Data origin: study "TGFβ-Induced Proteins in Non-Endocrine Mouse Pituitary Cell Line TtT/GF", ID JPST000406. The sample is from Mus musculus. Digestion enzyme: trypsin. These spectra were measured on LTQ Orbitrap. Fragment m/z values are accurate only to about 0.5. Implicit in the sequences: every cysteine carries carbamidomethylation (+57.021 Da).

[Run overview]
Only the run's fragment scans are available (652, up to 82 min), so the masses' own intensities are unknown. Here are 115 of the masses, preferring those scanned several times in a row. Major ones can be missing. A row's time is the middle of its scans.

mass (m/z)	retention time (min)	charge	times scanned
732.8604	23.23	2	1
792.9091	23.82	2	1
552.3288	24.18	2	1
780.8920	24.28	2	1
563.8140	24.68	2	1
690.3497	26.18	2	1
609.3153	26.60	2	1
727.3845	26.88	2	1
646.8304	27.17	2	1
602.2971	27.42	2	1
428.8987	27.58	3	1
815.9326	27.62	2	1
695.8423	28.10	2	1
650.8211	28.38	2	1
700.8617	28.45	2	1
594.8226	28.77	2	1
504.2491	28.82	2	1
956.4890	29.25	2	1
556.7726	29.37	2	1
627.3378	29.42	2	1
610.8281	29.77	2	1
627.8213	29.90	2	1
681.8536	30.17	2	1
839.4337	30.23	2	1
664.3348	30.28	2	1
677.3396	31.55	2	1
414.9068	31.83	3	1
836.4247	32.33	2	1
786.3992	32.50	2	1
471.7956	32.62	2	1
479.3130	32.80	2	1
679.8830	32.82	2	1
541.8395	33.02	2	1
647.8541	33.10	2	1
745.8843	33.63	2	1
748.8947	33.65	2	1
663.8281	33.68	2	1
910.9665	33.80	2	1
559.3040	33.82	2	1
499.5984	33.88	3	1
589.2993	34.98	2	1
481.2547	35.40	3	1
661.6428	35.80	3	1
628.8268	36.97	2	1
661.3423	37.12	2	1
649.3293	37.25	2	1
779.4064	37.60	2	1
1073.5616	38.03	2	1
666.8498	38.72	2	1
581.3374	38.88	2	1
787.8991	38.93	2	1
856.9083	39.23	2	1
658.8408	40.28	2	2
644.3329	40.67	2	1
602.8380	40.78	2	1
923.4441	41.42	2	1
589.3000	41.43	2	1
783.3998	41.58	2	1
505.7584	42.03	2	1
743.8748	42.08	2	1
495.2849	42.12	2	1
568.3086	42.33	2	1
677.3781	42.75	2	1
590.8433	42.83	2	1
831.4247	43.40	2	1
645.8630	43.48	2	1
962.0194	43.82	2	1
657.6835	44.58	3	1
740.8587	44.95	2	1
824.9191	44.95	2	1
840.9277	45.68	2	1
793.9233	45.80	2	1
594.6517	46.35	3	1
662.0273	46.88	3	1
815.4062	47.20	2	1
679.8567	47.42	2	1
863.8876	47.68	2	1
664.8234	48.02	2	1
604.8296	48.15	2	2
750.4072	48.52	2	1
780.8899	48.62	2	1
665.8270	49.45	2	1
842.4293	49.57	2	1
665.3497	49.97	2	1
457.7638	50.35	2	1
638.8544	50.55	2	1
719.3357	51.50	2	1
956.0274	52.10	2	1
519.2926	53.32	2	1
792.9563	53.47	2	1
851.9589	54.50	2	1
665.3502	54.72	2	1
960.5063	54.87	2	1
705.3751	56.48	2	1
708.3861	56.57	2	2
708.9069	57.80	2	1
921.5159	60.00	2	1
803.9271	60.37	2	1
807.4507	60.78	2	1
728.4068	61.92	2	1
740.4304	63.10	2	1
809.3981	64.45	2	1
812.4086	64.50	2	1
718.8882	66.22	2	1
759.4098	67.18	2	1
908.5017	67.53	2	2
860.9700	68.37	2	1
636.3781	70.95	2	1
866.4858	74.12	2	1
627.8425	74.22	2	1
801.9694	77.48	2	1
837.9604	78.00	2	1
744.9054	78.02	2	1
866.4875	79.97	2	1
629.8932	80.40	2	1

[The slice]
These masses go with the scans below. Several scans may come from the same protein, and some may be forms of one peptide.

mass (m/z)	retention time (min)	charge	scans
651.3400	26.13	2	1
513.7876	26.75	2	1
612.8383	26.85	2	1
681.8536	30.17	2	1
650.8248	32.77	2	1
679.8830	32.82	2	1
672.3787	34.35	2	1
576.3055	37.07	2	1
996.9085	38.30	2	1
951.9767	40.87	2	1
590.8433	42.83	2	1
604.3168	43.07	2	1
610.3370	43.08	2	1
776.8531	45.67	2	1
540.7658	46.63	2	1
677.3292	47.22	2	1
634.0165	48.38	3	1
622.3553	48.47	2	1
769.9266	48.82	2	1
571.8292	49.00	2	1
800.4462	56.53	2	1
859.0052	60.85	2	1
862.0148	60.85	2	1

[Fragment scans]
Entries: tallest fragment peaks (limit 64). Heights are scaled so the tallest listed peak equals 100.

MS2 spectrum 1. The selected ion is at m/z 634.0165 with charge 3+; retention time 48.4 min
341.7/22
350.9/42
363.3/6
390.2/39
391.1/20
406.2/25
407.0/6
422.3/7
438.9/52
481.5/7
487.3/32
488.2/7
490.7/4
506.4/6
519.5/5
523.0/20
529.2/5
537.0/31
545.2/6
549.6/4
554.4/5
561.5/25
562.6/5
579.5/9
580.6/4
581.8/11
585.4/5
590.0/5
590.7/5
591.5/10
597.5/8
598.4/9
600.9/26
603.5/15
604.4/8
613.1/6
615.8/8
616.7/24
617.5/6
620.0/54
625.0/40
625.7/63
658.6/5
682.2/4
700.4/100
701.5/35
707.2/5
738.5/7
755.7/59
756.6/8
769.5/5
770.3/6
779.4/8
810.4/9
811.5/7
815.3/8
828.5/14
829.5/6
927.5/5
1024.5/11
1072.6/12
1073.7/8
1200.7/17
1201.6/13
Marked peaks: no ion series assigned
Putative peptide: no peptide assigned

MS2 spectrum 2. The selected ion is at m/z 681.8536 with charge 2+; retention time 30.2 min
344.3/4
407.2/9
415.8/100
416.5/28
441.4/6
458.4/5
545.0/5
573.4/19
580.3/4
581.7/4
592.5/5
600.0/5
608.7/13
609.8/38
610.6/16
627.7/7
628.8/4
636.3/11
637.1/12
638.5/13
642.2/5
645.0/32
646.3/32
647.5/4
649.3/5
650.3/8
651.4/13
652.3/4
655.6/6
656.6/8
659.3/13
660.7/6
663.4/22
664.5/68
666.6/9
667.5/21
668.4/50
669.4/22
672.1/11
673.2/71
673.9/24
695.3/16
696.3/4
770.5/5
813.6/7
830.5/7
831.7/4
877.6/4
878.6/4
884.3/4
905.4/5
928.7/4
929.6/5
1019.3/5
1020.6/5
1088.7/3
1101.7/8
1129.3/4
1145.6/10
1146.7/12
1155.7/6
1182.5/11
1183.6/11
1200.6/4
Marked peaks: y2 344.3, y6++ 415.8, y3 458.4, y10++ 638.5, y5-H2O 650.3, y5-NH3 651.4, y5-NH3 13C 652.3, y5 668.4, y5 13C 669.4, precursor-H2O++ 673.2, b6 695.3, b6 13C 696.3, y6-NH3 813.6, y6 830.5, y6 13C 831.7, b8 905.4, b9 1019.3, y9-NH3 1145.6, b10 1182.5
Putative peptide: SIGCDR(+6.02)PINYR(+6.02) [99%]

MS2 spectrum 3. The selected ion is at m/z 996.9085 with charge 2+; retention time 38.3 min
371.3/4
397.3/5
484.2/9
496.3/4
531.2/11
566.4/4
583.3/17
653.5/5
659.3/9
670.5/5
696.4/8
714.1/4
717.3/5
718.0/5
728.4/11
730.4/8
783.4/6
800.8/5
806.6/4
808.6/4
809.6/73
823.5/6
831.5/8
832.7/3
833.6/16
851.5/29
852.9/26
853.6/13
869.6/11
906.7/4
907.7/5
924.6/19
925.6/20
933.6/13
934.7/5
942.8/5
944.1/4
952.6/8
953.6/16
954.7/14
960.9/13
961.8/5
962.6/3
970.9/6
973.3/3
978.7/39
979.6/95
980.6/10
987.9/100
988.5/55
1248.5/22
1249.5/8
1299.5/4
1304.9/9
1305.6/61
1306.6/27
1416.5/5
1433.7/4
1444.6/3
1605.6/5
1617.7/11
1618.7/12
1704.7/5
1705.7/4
Marked peaks: y3 371.3, y8++ 496.3, y4 531.2, y11++ 653.5, y5 659.3, b7-NH3 728.4, y6 730.4, y14++ 809.6, y7 831.5, y7 13C 832.7, y15++ 852.9, y8-H2O 973.3, precursor-H2O++ 987.9, y10 1248.5, y10 13C 1249.5, y11 1305.6, y11 13C 1306.6, y12-NH3 1416.5, y12 1433.7, b13-H2O 1444.6, b14-NH3 1605.6, y14 1617.7, y14 13C 1618.7, y15 1704.7, y15 13C 1705.7
Putative peptide: QCSPSQGPCCTAQCAFK(+6.02) [99%]

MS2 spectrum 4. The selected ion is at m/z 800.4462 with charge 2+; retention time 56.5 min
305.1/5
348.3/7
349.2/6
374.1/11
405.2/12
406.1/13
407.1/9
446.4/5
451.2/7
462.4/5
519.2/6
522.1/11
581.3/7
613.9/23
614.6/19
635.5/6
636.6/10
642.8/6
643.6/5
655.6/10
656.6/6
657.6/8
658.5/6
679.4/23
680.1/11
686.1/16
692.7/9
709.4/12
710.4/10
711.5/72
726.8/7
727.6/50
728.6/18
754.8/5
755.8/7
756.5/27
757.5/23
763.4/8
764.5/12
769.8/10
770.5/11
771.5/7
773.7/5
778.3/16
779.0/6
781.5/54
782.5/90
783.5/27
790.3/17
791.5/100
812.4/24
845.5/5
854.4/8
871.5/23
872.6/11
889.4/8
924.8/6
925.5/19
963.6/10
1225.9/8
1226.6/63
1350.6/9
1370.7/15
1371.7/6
Marked peaks: b4 374.1, y4 446.4, y12++ 613.9, y6 614.6, y13-H2O++ 655.6, y7 711.5, y15-H2O++ 727.6, precursor-H2O++ 791.5, y8 812.4, b9-H2O 871.5, b9-H2O 13C 872.6, b9 889.4, y9 925.5, y12 1226.6, b14 1350.6
Putative peptide: QSGTPGFLTPPAPVPK(+6.02) [99%]

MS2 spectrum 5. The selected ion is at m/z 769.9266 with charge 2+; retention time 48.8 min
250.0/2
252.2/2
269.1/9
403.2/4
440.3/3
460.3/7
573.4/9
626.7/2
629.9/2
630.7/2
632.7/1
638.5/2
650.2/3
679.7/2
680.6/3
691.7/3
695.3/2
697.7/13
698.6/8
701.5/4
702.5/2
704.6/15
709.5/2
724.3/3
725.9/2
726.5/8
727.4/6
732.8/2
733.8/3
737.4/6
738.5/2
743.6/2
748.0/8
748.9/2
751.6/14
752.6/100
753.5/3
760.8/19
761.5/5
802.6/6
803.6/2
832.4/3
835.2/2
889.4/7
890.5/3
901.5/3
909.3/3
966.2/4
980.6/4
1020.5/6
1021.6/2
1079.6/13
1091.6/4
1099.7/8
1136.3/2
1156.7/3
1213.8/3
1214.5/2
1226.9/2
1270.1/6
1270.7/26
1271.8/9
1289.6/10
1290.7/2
Marked peaks: y2 250.0, b2 269.1, y4 460.3, y5 573.4, y7 701.5, y7 13C 702.5, y15++ 704.6, b8 737.4, b8 13C 738.5, precursor-H2O++ 760.8, y8 802.6, y8 13C 803.6, y9 901.5, b10 909.3, b12 1079.6, y11 1099.7, y12 1156.7, y13 1213.8, y14 1270.7, y14 13C 1271.8, b14 1289.6, b14 13C 1290.7
Putative peptide: MHGGGPTVTAGLPLPK(+6.02) [99%]

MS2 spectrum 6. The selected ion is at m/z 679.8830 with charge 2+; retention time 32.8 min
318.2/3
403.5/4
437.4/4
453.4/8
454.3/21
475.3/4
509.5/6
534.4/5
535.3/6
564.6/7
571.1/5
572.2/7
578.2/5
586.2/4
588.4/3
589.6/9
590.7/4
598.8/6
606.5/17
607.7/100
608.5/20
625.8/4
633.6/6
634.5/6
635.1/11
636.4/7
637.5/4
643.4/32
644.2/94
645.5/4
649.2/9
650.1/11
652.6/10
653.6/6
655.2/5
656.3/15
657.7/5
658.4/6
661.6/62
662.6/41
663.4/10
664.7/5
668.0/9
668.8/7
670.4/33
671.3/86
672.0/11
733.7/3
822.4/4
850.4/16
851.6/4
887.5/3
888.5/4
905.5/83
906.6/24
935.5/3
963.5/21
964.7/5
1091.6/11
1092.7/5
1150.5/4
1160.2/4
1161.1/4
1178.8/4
Marked peaks: b4-NH3 437.4, y8++ 453.4, b4 454.3, y11++ 606.5, precursor-H2O++ 671.3, a8 822.4, b8 850.4, b8 13C 851.6, y8-H2O 887.5, y8-NH3 888.5, y8 905.5, y8 13C 906.6, a9 935.5, b9 963.5, b9 13C 964.7, b10 1091.6, b10 13C 1092.7
Putative peptide: FGSR(+6.02)PEAVIQSR(+6.02) [99%]

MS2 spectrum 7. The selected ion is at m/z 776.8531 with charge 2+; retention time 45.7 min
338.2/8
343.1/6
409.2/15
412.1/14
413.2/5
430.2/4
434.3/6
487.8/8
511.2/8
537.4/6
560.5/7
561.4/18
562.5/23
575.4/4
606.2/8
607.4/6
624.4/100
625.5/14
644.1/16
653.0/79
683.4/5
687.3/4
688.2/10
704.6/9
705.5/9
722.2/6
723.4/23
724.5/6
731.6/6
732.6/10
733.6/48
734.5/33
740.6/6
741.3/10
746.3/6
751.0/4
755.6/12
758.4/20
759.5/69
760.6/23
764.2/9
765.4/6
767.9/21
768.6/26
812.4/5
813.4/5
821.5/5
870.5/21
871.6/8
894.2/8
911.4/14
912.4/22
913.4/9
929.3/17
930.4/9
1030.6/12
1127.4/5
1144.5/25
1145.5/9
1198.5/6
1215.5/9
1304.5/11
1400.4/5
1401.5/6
Marked peaks: y3 338.2, b3 or y4 409.2, y5 537.4, y6-H2O 606.2, y6 624.4, y6 13C 625.5, y11++ 653.0, b5 683.4, y7-H2O 705.5, y7 723.4, y7 13C 724.5, precursor-H2O++ 767.9, b6-H2O 812.4, b6-NH3 813.4, y8 870.5, y8 13C 871.6, b7-H2O 911.4, b7-NH3 912.4, b7-NH3 13C 913.4, b7 929.3, b7 13C 930.4, y9 1030.6, b9-NH3 1127.4, y10 1144.5, y10 13C 1145.5, b10-NH3 1198.5, b10 1215.5, y11 1304.5
Putative peptide: TFCNCFVSQAGQK(+6.02) [99%]

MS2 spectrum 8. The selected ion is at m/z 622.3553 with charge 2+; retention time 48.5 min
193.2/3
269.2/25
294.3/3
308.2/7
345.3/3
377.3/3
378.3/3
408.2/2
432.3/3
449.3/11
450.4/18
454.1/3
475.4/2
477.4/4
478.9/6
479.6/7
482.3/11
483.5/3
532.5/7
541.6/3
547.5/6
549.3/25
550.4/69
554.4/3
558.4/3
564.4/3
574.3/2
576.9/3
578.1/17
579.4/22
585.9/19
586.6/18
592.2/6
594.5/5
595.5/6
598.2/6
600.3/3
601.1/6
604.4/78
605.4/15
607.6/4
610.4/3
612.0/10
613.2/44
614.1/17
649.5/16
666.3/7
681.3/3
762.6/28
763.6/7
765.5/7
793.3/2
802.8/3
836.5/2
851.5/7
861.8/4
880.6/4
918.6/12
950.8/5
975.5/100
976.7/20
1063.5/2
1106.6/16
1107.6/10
Marked peaks: b2 269.2, y2 294.3, b3-H2O 308.2, y3 408.2, a5 454.1, b5 482.3, b6 595.5, precursor-H2O++ 613.2, y6 649.5, b7 666.3, y7 762.6, y7 13C 763.6, b8 765.5, b9 836.5, y9 918.6, y10 975.5, y10 13C 976.7, b11 1063.5, y11 1106.6, y11 13C 1107.6
Putative peptide: HMGGVLAVANIR(+6.02) [99%]

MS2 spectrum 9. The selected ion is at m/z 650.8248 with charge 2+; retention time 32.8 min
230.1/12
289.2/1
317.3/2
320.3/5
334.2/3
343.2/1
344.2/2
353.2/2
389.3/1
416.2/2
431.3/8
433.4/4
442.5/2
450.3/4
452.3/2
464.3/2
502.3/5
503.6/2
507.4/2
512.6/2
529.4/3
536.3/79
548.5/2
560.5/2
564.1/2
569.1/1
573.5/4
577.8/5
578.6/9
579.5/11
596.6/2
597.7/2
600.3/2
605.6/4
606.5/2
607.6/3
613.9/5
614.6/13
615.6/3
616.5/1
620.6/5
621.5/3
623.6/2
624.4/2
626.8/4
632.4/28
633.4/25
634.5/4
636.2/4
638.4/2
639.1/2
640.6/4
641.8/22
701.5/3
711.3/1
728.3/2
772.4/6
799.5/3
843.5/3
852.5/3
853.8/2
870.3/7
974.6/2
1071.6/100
Marked peaks: b2 230.1, y2 344.2, y3 431.3, y4 502.3, b5 529.4, y10++ 536.3, y5 573.5, b6 600.3, precursor-H2O++ 641.8, y6 701.5, b7 728.3, y7 772.4, b8 799.5, y8 843.5, b9-H2O 852.5, b9 870.3, y10 1071.6
Putative peptide: TQPMAAQAASYR(+6.02) [99%]

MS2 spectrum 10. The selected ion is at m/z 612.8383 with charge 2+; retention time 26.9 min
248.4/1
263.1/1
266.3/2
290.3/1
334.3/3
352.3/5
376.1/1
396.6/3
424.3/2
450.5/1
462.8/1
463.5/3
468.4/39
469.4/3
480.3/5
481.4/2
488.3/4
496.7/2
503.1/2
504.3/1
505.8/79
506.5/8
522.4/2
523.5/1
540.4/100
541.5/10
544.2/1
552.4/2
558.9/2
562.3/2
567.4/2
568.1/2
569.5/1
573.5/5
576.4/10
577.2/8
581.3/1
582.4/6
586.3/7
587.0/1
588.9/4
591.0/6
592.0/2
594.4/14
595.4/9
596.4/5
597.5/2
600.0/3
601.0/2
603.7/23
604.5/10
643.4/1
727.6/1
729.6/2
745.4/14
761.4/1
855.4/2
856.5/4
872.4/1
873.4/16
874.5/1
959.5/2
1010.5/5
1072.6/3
Marked peaks: y2 266.3, b3-H2O 334.3, b3 352.3, b4 480.3, b4 13C 481.4, y9++ 505.8, y6 582.4, precursor-H2O++ 603.7, y7 745.4, y8-NH3 856.5, y8 873.4, y8 13C 874.5, y9 1010.5, b10 1072.6
Putative peptide: TLHQYTGSALK(+6.02) [99%]

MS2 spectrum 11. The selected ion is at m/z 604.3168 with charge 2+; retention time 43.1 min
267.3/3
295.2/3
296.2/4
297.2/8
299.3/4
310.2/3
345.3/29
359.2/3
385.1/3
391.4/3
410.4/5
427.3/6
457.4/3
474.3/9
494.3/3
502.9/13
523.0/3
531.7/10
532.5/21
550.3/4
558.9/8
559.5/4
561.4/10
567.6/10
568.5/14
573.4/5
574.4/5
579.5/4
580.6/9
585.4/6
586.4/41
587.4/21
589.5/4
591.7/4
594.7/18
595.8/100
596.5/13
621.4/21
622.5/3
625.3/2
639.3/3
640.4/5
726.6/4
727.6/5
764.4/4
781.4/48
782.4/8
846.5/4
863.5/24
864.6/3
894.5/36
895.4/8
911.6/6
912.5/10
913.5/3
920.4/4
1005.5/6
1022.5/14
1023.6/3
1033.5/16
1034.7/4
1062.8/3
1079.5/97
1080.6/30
Marked peaks: b3-H2O 296.2, b3-NH3 297.2, y3 345.3, y6++ 391.4, b4-NH3 410.4, b4 427.3, y4 474.3, y8-H2O++ 502.9, precursor-H2O++ 595.8, y5 621.4, y5 13C 622.5, y6-NH3 764.4, y6 781.4, y6 13C 782.4, b7-NH3 846.5, b7 863.5, b7 13C 864.6, y7 894.5, y7 13C 895.4, b8 920.4, y8 1022.5, y8 13C 1023.6, b9 1033.5, b9 13C 1034.7, y9 1079.5, y9 13C 1080.6
Putative peptide: KGQLCFEGLR [99%]

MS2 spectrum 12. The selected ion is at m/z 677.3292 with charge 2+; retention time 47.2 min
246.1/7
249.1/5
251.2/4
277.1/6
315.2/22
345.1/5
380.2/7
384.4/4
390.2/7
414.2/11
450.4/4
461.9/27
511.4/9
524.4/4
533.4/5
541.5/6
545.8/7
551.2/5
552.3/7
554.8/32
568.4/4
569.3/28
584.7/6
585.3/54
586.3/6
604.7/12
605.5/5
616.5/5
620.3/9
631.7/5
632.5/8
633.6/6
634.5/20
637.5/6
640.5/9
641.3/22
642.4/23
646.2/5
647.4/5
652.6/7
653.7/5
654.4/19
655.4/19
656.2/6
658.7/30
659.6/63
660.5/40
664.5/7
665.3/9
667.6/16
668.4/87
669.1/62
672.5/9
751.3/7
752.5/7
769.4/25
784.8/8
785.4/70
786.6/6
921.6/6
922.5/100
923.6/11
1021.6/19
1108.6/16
Marked peaks: b2 246.1, b3-H2O 315.2, b4-H2O 414.2, y7++ 461.9, y8++ 511.4, b5-H2O 551.2, b5-NH3 552.3, y9++ 554.8, y4-NH3 568.4, b5 569.3, y4 585.3, y4 13C 586.3, y10++ 620.3, y5-H2O or a6 654.4, b6-H2O 664.5, b6-NH3 665.3, precursor-H2O++ 668.4, y5 672.5, b7-H2O 751.3, b7 769.4, y6 785.4, y6 13C 786.6, y7 922.5, y7 13C 923.6, y8 1021.6, y9 1108.6
Putative peptide: NMSVHLSPCFR(+6.02) [99%]

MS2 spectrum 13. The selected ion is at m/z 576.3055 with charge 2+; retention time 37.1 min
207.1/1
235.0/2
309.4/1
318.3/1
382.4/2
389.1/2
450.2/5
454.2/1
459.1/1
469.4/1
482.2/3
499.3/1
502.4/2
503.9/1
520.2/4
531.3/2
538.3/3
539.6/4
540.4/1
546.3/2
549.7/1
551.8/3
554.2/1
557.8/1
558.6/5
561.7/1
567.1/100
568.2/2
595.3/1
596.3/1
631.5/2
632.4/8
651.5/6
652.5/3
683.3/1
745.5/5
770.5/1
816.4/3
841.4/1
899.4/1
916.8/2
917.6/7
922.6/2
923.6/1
Marked peaks: b2 235.0, b5-H2O 502.4, b5 520.2, precursor-H2O++ 567.1, y6 632.4, y7 745.5, y8 816.4, y9 917.6
Putative peptide: YATALYSAASK(+6.02) [99%]

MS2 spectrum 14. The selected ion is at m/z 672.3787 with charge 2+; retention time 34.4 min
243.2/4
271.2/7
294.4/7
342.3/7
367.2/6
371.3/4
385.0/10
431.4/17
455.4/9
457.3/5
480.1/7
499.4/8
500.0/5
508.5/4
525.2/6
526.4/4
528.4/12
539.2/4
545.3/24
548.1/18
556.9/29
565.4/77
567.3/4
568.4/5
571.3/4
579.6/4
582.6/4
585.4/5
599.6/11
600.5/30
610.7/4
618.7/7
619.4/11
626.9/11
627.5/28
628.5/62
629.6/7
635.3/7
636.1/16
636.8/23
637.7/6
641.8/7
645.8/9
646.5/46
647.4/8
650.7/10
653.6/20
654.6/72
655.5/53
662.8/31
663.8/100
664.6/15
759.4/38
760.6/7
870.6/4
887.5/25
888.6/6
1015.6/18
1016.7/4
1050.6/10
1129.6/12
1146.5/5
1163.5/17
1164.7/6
Marked peaks: y3 431.4, b4 457.3, y8-H2O++ 499.4, y8++ 508.5, y4 545.3, y9++ 565.4, b5-H2O 567.3, b5 585.4, y5 646.5, y5 13C 647.4, precursor-H2O++ 663.8, y6 759.4, y6 13C 760.6, y7-NH3 870.6, y7 887.5, y7 13C 888.6, y8 1015.6, y8 13C 1016.7, b9 1050.6, y9 1129.6, b10-NH3 1146.5, b10 1163.5, b10 13C 1164.7
Putative peptide: TLNQQLTNHIR(+6.02) [99%]

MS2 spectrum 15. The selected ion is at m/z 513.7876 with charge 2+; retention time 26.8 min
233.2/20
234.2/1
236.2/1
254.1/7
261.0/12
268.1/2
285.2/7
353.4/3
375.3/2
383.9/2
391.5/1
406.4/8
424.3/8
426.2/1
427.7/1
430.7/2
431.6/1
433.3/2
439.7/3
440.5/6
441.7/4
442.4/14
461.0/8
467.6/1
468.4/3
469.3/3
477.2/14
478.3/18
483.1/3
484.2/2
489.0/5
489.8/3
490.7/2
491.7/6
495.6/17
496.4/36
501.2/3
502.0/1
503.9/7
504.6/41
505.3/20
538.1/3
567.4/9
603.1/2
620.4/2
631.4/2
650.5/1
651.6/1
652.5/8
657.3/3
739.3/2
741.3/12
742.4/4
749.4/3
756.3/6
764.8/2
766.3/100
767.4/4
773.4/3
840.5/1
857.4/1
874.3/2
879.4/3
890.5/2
Marked peaks: a2 233.2, y2 254.1, b2 261.0, y4 424.3, b4 489.0, precursor-H2O++ 504.6, y5 538.1, b5 603.1, y6 652.5, b6-NH3 657.3, b7-NH3 756.3, y7 766.3, y7 13C 767.4, b7 773.4, y8 879.4
Putative peptide: FINNNAVTK(+6.02) [99%]

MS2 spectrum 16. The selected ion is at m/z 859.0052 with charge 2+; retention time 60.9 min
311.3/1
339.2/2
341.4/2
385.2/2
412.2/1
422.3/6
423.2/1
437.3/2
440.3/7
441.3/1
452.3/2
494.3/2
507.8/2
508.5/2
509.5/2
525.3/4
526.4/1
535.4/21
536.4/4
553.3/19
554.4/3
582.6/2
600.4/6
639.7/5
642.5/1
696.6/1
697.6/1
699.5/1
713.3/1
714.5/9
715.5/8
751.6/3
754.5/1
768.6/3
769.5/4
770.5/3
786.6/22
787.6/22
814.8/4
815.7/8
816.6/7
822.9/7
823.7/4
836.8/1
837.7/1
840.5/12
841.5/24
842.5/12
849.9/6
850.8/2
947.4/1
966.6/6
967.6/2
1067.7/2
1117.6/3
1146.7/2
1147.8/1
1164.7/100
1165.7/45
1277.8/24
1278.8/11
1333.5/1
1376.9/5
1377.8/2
Marked peaks: b4 341.4, y3 385.2, b5-H2O 422.3, b5-H2O 13C 423.2, b5 440.3, b5 13C 441.3, a6 525.3, b6-H2O 535.4, b6-H2O 13C 536.4, b6 553.3, b6 13C 554.4, y5 600.4, b8 751.6, y7 770.5, precursor-H2O++ 849.9, y9 966.6, y9 13C 967.6, b12 1117.6, y11 1164.7, y11 13C 1165.7, y12 1277.8, y12 13C 1278.8, y13 1376.9, y13 13C 1377.8
Putative peptide: TPAAVLPTPVAVSQPIR [99%]

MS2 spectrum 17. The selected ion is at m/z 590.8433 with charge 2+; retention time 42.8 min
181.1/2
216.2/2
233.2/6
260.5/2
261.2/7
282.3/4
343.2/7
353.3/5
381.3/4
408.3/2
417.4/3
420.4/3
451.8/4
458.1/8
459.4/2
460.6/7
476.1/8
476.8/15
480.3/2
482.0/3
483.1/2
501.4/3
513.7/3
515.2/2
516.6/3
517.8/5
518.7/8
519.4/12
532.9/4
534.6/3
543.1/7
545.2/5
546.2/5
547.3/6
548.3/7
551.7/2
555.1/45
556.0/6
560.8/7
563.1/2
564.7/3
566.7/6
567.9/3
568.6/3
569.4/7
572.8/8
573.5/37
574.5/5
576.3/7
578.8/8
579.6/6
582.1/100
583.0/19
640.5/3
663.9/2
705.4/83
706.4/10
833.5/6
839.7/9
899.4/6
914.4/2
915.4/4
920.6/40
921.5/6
Marked peaks: y1 181.1, a2 233.2, b2 261.2, y2 282.3, y3 381.3, b4-NH3 459.4, y4 480.3, b5 573.5, b5 13C 574.5, precursor-H2O++ 582.1, y6 705.4, y6 13C 706.4, y7 833.5, b8 899.4, y8 920.6, y8 13C 921.5
Putative peptide: FLSQPQVVTR(+6.02) [99%]

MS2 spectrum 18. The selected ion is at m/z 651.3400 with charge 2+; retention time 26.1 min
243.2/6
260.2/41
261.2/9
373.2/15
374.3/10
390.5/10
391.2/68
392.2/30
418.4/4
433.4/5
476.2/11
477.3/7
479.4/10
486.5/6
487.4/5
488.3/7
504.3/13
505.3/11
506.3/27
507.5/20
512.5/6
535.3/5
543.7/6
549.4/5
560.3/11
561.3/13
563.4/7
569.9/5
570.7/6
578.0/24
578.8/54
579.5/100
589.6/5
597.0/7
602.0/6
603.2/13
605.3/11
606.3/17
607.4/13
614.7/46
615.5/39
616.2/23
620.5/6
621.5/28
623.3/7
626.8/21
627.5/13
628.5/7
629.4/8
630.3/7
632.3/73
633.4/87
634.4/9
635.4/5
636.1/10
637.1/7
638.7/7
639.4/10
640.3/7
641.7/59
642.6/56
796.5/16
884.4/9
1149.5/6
Marked peaks: b2-NH3 243.2, b2 260.2, b3-H2O 373.2, b3 391.2, y4 418.4, b4-H2O 488.3, b4 506.3, a5 535.3, b5 563.4, y6-NH3 621.5, y8 796.5, b8 884.4, b11 1149.5
Putative peptide: R(+6.02)PMDGTYGPPAK(+6.02) [98%]

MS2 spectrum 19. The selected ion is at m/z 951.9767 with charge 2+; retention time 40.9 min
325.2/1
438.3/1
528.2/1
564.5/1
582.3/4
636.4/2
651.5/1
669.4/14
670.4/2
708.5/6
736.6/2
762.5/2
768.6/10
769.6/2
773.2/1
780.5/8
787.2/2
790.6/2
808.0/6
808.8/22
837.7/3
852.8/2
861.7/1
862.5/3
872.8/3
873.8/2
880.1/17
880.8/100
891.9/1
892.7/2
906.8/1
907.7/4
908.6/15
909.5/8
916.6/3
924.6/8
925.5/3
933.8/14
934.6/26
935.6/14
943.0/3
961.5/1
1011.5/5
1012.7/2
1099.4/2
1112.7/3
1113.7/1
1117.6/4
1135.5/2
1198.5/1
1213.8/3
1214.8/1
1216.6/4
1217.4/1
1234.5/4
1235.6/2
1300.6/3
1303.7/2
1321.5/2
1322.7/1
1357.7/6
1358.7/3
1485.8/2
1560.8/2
Marked peaks: y6 582.3, y7 669.4, y7 13C 670.4, y8 768.6, y8 13C 769.6, y19++ 837.7, y21++ 908.6, y10 924.6, y10 13C 925.5, precursor-H2O++ 943.0, y11 1011.5, y11 13C 1012.7, y12 1112.7, y12 13C 1113.7, b14-H2O 1117.6, b14 1135.5, y13 1213.8, y13 13C 1214.8, b15-H2O 1216.6, b15-H2O 13C 1217.4, b15 1234.5, b15 13C 1235.6, y14 1300.6, y15 1357.7, y15 13C 1358.7, y17 1485.8
Putative peptide: SAATSGAGSTTSGVVSGSLGSR(+6.02) [99%]

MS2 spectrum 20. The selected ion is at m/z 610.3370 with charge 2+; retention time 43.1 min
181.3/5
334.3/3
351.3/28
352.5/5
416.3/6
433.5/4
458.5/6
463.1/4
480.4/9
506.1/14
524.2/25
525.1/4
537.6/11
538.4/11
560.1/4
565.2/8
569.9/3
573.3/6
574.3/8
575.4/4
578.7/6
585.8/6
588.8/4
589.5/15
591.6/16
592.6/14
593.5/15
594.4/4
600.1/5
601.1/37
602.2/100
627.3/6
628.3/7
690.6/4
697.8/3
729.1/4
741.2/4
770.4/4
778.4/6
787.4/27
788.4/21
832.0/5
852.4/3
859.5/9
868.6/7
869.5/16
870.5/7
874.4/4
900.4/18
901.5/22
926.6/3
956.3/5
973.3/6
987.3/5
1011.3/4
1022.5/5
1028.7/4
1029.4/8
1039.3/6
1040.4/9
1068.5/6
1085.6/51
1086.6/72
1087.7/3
Marked peaks: y1 181.3, y3-NH3 334.3, y3 351.3, y3 13C 352.5, b4-NH3 416.3, b4 433.5, y4 480.4, b5 593.5, b5 13C 594.4, precursor-H2O++ 601.1, precursor-NH3++ 602.2, y6-NH3 770.4, y6 787.4, b7-NH3 852.4, b7 869.5, b7 13C 870.5, y7 900.4, b8 926.6, b9-NH3 1022.5, y8 1028.7, y9-NH3 1068.5, y9 1085.6
Putative peptide: K(+6.02)GQLCFEGLR(+6.02) [99%]

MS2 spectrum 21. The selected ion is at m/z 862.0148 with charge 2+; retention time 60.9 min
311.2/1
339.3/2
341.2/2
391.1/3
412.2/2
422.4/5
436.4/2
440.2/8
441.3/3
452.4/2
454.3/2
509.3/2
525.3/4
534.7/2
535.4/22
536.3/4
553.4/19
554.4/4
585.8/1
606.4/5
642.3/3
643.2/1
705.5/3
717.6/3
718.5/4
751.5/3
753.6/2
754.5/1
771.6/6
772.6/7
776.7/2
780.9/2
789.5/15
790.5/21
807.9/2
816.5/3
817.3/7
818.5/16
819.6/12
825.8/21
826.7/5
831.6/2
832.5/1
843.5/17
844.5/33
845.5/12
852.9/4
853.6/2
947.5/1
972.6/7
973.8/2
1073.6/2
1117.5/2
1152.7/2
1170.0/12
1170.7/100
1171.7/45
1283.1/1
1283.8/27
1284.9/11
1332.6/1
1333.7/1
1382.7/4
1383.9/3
Compared with scan 16, this peptide measures about 6.02 Da heavier. Recurring here: scan 16's b4, b5, b6 and b8. Moved by the same mass: that scan's y5 to 606.4, y9 to 972.6, y11 to 1170.7, y12 to 1283.8.
Marked peaks: b4 341.2, b5-H2O 422.4, b5 440.2, b5 13C 441.3, a6 525.3, b6-H2O 535.4, b6 553.4, b6 13C 554.4, y5 606.4, y12++ 642.3, y6 705.5, y14-H2O++ 718.5, b8 751.5, y9 972.6, y9 13C 973.8, y11-H2O 1152.7, y11 1170.7, y11 13C 1171.7, y12 1283.8, y12 13C 1284.9
Putative peptide: TPAAVLPTPVAVSQPIR(+6.02) [99%]

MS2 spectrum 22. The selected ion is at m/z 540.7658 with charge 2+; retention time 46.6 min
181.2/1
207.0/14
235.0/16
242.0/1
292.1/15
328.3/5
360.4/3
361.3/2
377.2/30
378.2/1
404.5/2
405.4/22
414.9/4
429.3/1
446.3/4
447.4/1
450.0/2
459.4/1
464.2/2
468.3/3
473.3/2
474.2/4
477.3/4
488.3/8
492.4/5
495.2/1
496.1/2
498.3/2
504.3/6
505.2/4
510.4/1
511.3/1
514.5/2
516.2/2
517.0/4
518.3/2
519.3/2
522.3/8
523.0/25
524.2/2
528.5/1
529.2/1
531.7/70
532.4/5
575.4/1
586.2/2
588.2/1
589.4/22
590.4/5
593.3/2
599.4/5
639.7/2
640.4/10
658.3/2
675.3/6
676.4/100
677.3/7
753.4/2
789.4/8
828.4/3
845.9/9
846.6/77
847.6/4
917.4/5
Marked peaks: a2 207.0, b2 235.0, b3 292.1, y2 328.3, a4 377.2, b4 405.4, b5-H2O 474.2, y3 488.3, b5 492.4, precursor-H2O++ 531.7, y4 589.4, y4 13C 590.4, y5 676.4, y5 13C 677.3, y6 789.4, y7-H2O 828.4, y7 846.6, y7 13C 847.6, y8 917.4
Putative peptide: YAGLSTCFR(+6.02) [99%]

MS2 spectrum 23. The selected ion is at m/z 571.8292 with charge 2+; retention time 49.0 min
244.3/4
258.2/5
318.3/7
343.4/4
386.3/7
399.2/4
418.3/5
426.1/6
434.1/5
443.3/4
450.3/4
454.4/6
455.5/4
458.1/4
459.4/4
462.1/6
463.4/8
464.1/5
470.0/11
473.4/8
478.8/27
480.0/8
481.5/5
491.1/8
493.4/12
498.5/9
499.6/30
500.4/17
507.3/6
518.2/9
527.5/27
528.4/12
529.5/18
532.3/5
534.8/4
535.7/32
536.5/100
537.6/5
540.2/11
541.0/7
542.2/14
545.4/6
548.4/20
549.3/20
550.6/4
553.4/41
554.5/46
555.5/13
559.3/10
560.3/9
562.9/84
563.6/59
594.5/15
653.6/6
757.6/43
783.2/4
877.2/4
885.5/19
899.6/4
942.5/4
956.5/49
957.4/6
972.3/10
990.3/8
Marked peaks: b3 258.2, b4 386.3, y4-H2O 418.3, y8++ 443.3, y9-H2O++ 470.0, y9++ 478.8, y5 493.4, b5-NH3 532.3, b5 549.3, precursor-H2O++ 562.9, y6 594.5, y7 757.6, y8 885.5, y9 956.5, y9 13C 957.4
Putative peptide: SVAQYTGGIIK(+6.02) [99%]

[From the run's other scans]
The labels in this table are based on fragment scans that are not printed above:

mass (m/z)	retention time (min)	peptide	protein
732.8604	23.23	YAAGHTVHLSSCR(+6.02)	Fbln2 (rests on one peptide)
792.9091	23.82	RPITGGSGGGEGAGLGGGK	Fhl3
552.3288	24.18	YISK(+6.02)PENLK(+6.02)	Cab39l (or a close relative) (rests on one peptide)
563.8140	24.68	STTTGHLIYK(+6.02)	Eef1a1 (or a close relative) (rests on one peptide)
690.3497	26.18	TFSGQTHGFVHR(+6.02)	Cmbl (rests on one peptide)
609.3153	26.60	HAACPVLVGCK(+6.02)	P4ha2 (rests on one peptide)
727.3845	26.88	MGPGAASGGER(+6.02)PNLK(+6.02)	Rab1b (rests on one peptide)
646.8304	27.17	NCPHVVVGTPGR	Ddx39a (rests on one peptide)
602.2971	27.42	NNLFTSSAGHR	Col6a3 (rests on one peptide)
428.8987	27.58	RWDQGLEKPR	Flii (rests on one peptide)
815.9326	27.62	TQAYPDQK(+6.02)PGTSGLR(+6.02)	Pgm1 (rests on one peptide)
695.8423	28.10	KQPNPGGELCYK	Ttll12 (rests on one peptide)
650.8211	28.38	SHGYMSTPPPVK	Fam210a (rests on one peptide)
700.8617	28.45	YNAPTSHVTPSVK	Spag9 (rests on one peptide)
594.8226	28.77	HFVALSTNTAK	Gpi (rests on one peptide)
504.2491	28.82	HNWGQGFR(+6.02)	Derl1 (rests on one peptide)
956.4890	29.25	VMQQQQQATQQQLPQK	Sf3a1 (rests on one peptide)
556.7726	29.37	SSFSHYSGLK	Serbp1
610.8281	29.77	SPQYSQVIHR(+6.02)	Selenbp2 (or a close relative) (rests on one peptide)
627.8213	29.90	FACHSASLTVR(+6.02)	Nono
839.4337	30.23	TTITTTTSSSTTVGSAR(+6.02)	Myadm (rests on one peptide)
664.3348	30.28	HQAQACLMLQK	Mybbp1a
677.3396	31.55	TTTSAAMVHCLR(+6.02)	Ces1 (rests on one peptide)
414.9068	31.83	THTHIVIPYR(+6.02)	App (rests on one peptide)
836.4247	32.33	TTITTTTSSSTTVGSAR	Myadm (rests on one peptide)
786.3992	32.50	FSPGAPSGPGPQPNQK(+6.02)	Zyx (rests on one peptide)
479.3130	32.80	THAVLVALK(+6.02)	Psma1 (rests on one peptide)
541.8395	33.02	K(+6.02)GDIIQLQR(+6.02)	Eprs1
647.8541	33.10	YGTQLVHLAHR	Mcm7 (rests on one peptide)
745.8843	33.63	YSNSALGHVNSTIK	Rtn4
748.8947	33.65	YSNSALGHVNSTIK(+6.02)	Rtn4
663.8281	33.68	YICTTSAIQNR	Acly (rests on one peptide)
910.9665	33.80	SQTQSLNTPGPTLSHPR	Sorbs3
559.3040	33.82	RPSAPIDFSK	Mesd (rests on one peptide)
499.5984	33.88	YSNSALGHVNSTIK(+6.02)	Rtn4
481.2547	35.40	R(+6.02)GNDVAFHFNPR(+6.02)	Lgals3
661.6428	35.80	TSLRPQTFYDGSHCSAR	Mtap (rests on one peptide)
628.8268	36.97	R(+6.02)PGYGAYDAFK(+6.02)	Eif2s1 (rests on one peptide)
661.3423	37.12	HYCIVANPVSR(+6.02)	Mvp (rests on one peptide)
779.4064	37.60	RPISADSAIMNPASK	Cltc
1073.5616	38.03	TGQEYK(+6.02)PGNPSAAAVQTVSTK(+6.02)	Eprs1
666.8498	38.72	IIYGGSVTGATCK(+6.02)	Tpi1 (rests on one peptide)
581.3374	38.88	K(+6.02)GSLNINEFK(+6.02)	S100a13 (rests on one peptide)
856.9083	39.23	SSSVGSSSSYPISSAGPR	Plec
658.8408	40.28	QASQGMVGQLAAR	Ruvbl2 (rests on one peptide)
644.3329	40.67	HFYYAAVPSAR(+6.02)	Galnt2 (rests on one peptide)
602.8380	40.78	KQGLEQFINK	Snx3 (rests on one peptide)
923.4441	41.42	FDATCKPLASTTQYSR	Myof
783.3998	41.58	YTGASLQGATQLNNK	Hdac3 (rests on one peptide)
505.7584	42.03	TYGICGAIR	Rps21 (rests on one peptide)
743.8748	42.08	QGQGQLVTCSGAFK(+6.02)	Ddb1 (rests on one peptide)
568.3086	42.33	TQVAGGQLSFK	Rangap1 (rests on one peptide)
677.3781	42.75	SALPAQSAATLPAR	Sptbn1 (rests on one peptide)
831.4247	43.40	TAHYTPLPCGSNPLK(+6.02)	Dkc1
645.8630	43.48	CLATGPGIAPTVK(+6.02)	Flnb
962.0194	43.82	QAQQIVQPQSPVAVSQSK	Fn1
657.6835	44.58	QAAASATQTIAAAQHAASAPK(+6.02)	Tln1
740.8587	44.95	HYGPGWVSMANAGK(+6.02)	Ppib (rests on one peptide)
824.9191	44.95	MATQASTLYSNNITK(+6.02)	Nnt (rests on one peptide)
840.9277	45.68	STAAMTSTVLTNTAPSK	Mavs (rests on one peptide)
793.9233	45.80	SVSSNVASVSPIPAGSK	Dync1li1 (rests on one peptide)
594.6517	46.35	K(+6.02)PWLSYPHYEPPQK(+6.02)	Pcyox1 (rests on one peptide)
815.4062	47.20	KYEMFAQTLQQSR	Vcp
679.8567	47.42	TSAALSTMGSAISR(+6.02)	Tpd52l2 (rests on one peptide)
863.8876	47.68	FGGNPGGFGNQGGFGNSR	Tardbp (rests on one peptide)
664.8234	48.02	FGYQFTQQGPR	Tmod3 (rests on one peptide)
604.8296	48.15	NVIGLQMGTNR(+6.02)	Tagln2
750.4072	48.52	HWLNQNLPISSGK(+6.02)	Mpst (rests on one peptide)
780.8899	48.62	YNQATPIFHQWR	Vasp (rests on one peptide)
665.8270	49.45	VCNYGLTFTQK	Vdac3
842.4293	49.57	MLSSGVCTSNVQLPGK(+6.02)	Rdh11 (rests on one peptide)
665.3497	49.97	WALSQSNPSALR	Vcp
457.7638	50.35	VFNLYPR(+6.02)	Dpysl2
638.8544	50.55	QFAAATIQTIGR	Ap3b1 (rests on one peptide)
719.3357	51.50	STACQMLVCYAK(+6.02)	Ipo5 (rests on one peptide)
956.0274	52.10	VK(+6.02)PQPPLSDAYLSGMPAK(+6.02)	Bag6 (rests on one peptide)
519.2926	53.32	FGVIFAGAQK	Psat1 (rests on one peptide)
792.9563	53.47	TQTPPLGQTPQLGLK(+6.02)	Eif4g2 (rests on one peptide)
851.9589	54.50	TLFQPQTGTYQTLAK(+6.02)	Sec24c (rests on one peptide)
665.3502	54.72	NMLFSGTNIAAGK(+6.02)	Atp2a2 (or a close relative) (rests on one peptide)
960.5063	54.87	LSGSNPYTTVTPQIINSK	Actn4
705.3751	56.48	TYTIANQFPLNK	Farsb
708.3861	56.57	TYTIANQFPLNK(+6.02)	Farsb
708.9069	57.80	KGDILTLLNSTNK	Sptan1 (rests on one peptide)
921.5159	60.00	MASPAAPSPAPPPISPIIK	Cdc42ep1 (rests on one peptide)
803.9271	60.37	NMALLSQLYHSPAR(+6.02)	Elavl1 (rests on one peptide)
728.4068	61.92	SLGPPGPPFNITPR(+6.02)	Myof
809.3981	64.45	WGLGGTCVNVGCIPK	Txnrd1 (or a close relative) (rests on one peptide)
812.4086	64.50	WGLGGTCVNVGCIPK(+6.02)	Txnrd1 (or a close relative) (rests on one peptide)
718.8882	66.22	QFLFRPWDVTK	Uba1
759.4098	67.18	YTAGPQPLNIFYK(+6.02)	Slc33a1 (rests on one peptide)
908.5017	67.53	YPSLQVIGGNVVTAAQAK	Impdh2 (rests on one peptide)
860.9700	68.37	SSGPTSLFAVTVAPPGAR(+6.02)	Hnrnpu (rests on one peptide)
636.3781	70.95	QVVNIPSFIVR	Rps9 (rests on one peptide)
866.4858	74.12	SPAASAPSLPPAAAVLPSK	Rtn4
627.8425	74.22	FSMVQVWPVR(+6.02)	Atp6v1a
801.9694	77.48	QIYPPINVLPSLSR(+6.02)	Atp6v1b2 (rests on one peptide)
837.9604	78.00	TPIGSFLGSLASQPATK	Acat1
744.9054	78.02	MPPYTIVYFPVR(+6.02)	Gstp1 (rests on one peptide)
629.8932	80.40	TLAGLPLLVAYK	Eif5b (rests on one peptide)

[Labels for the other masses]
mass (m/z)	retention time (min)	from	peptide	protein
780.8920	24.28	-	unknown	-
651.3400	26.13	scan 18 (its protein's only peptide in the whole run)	R(+6.02)PMDGTYGPPAK(+6.02)	Arid1a (rests on one peptide)
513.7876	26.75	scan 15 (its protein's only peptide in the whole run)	FINNNAVTK(+6.02)	Cul1 (rests on one peptide)
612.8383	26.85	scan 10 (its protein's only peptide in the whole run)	TLHQYTGSALK(+6.02)	Ubr2 (rests on one peptide)
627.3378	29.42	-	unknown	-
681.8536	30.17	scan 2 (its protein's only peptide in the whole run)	SIGCDR(+6.02)PINYR(+6.02)	Ptgr3 (rests on one peptide)
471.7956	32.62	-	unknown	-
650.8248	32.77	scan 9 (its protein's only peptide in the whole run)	TQPMAAQAASYR(+6.02)	Rbm14 (rests on one peptide)
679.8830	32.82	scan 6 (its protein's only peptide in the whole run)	FGSR(+6.02)PEAVIQSR(+6.02)	Lima1 (rests on one peptide)
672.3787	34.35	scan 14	TLNQQLTNHIR(+6.02)	Dnm2
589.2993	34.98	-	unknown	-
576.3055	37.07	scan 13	YATALYSAASK(+6.02)	Atp5po
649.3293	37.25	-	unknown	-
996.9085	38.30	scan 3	QCSPSQGPCCTAQCAFK(+6.02)	Adam10
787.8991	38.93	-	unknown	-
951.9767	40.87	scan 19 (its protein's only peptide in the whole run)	SAATSGAGSTTSGVVSGSLGSR(+6.02)	Huwe1 (rests on one peptide)
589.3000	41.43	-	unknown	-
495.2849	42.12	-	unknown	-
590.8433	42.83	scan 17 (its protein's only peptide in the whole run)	FLSQPQVVTR(+6.02)	Syngr2 (rests on one peptide)
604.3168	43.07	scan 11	KGQLCFEGLR	Plec
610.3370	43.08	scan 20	K(+6.02)GQLCFEGLR(+6.02)	Plec
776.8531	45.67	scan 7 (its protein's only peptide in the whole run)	TFCNCFVSQAGQK(+6.02)	Plaa (rests on one peptide)
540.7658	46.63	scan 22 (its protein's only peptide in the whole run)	YAGLSTCFR(+6.02)	Sars1 (rests on one peptide)
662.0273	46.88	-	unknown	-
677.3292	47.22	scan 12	NMSVHLSPCFR(+6.02)	Rps11
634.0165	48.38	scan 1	unknown	-
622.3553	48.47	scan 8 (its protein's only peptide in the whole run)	HMGGVLAVANIR(+6.02)	Prep (rests on one peptide)
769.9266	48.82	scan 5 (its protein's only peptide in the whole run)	MHGGGPTVTAGLPLPK(+6.02)	Mthfd1 (rests on one peptide)
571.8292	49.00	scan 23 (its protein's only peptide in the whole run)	SVAQYTGGIIK(+6.02)	Pmpca (rests on one peptide)
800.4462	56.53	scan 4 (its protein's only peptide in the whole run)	QSGTPGFLTPPAPVPK(+6.02)	Wnk1 (rests on one peptide)
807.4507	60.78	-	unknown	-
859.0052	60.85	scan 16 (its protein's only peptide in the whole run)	TPAAVLPTPVAVSQPIR	Afdn (rests on one peptide)
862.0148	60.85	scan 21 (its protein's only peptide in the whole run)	TPAAVLPTPVAVSQPIR(+6.02)	Afdn (rests on one peptide)
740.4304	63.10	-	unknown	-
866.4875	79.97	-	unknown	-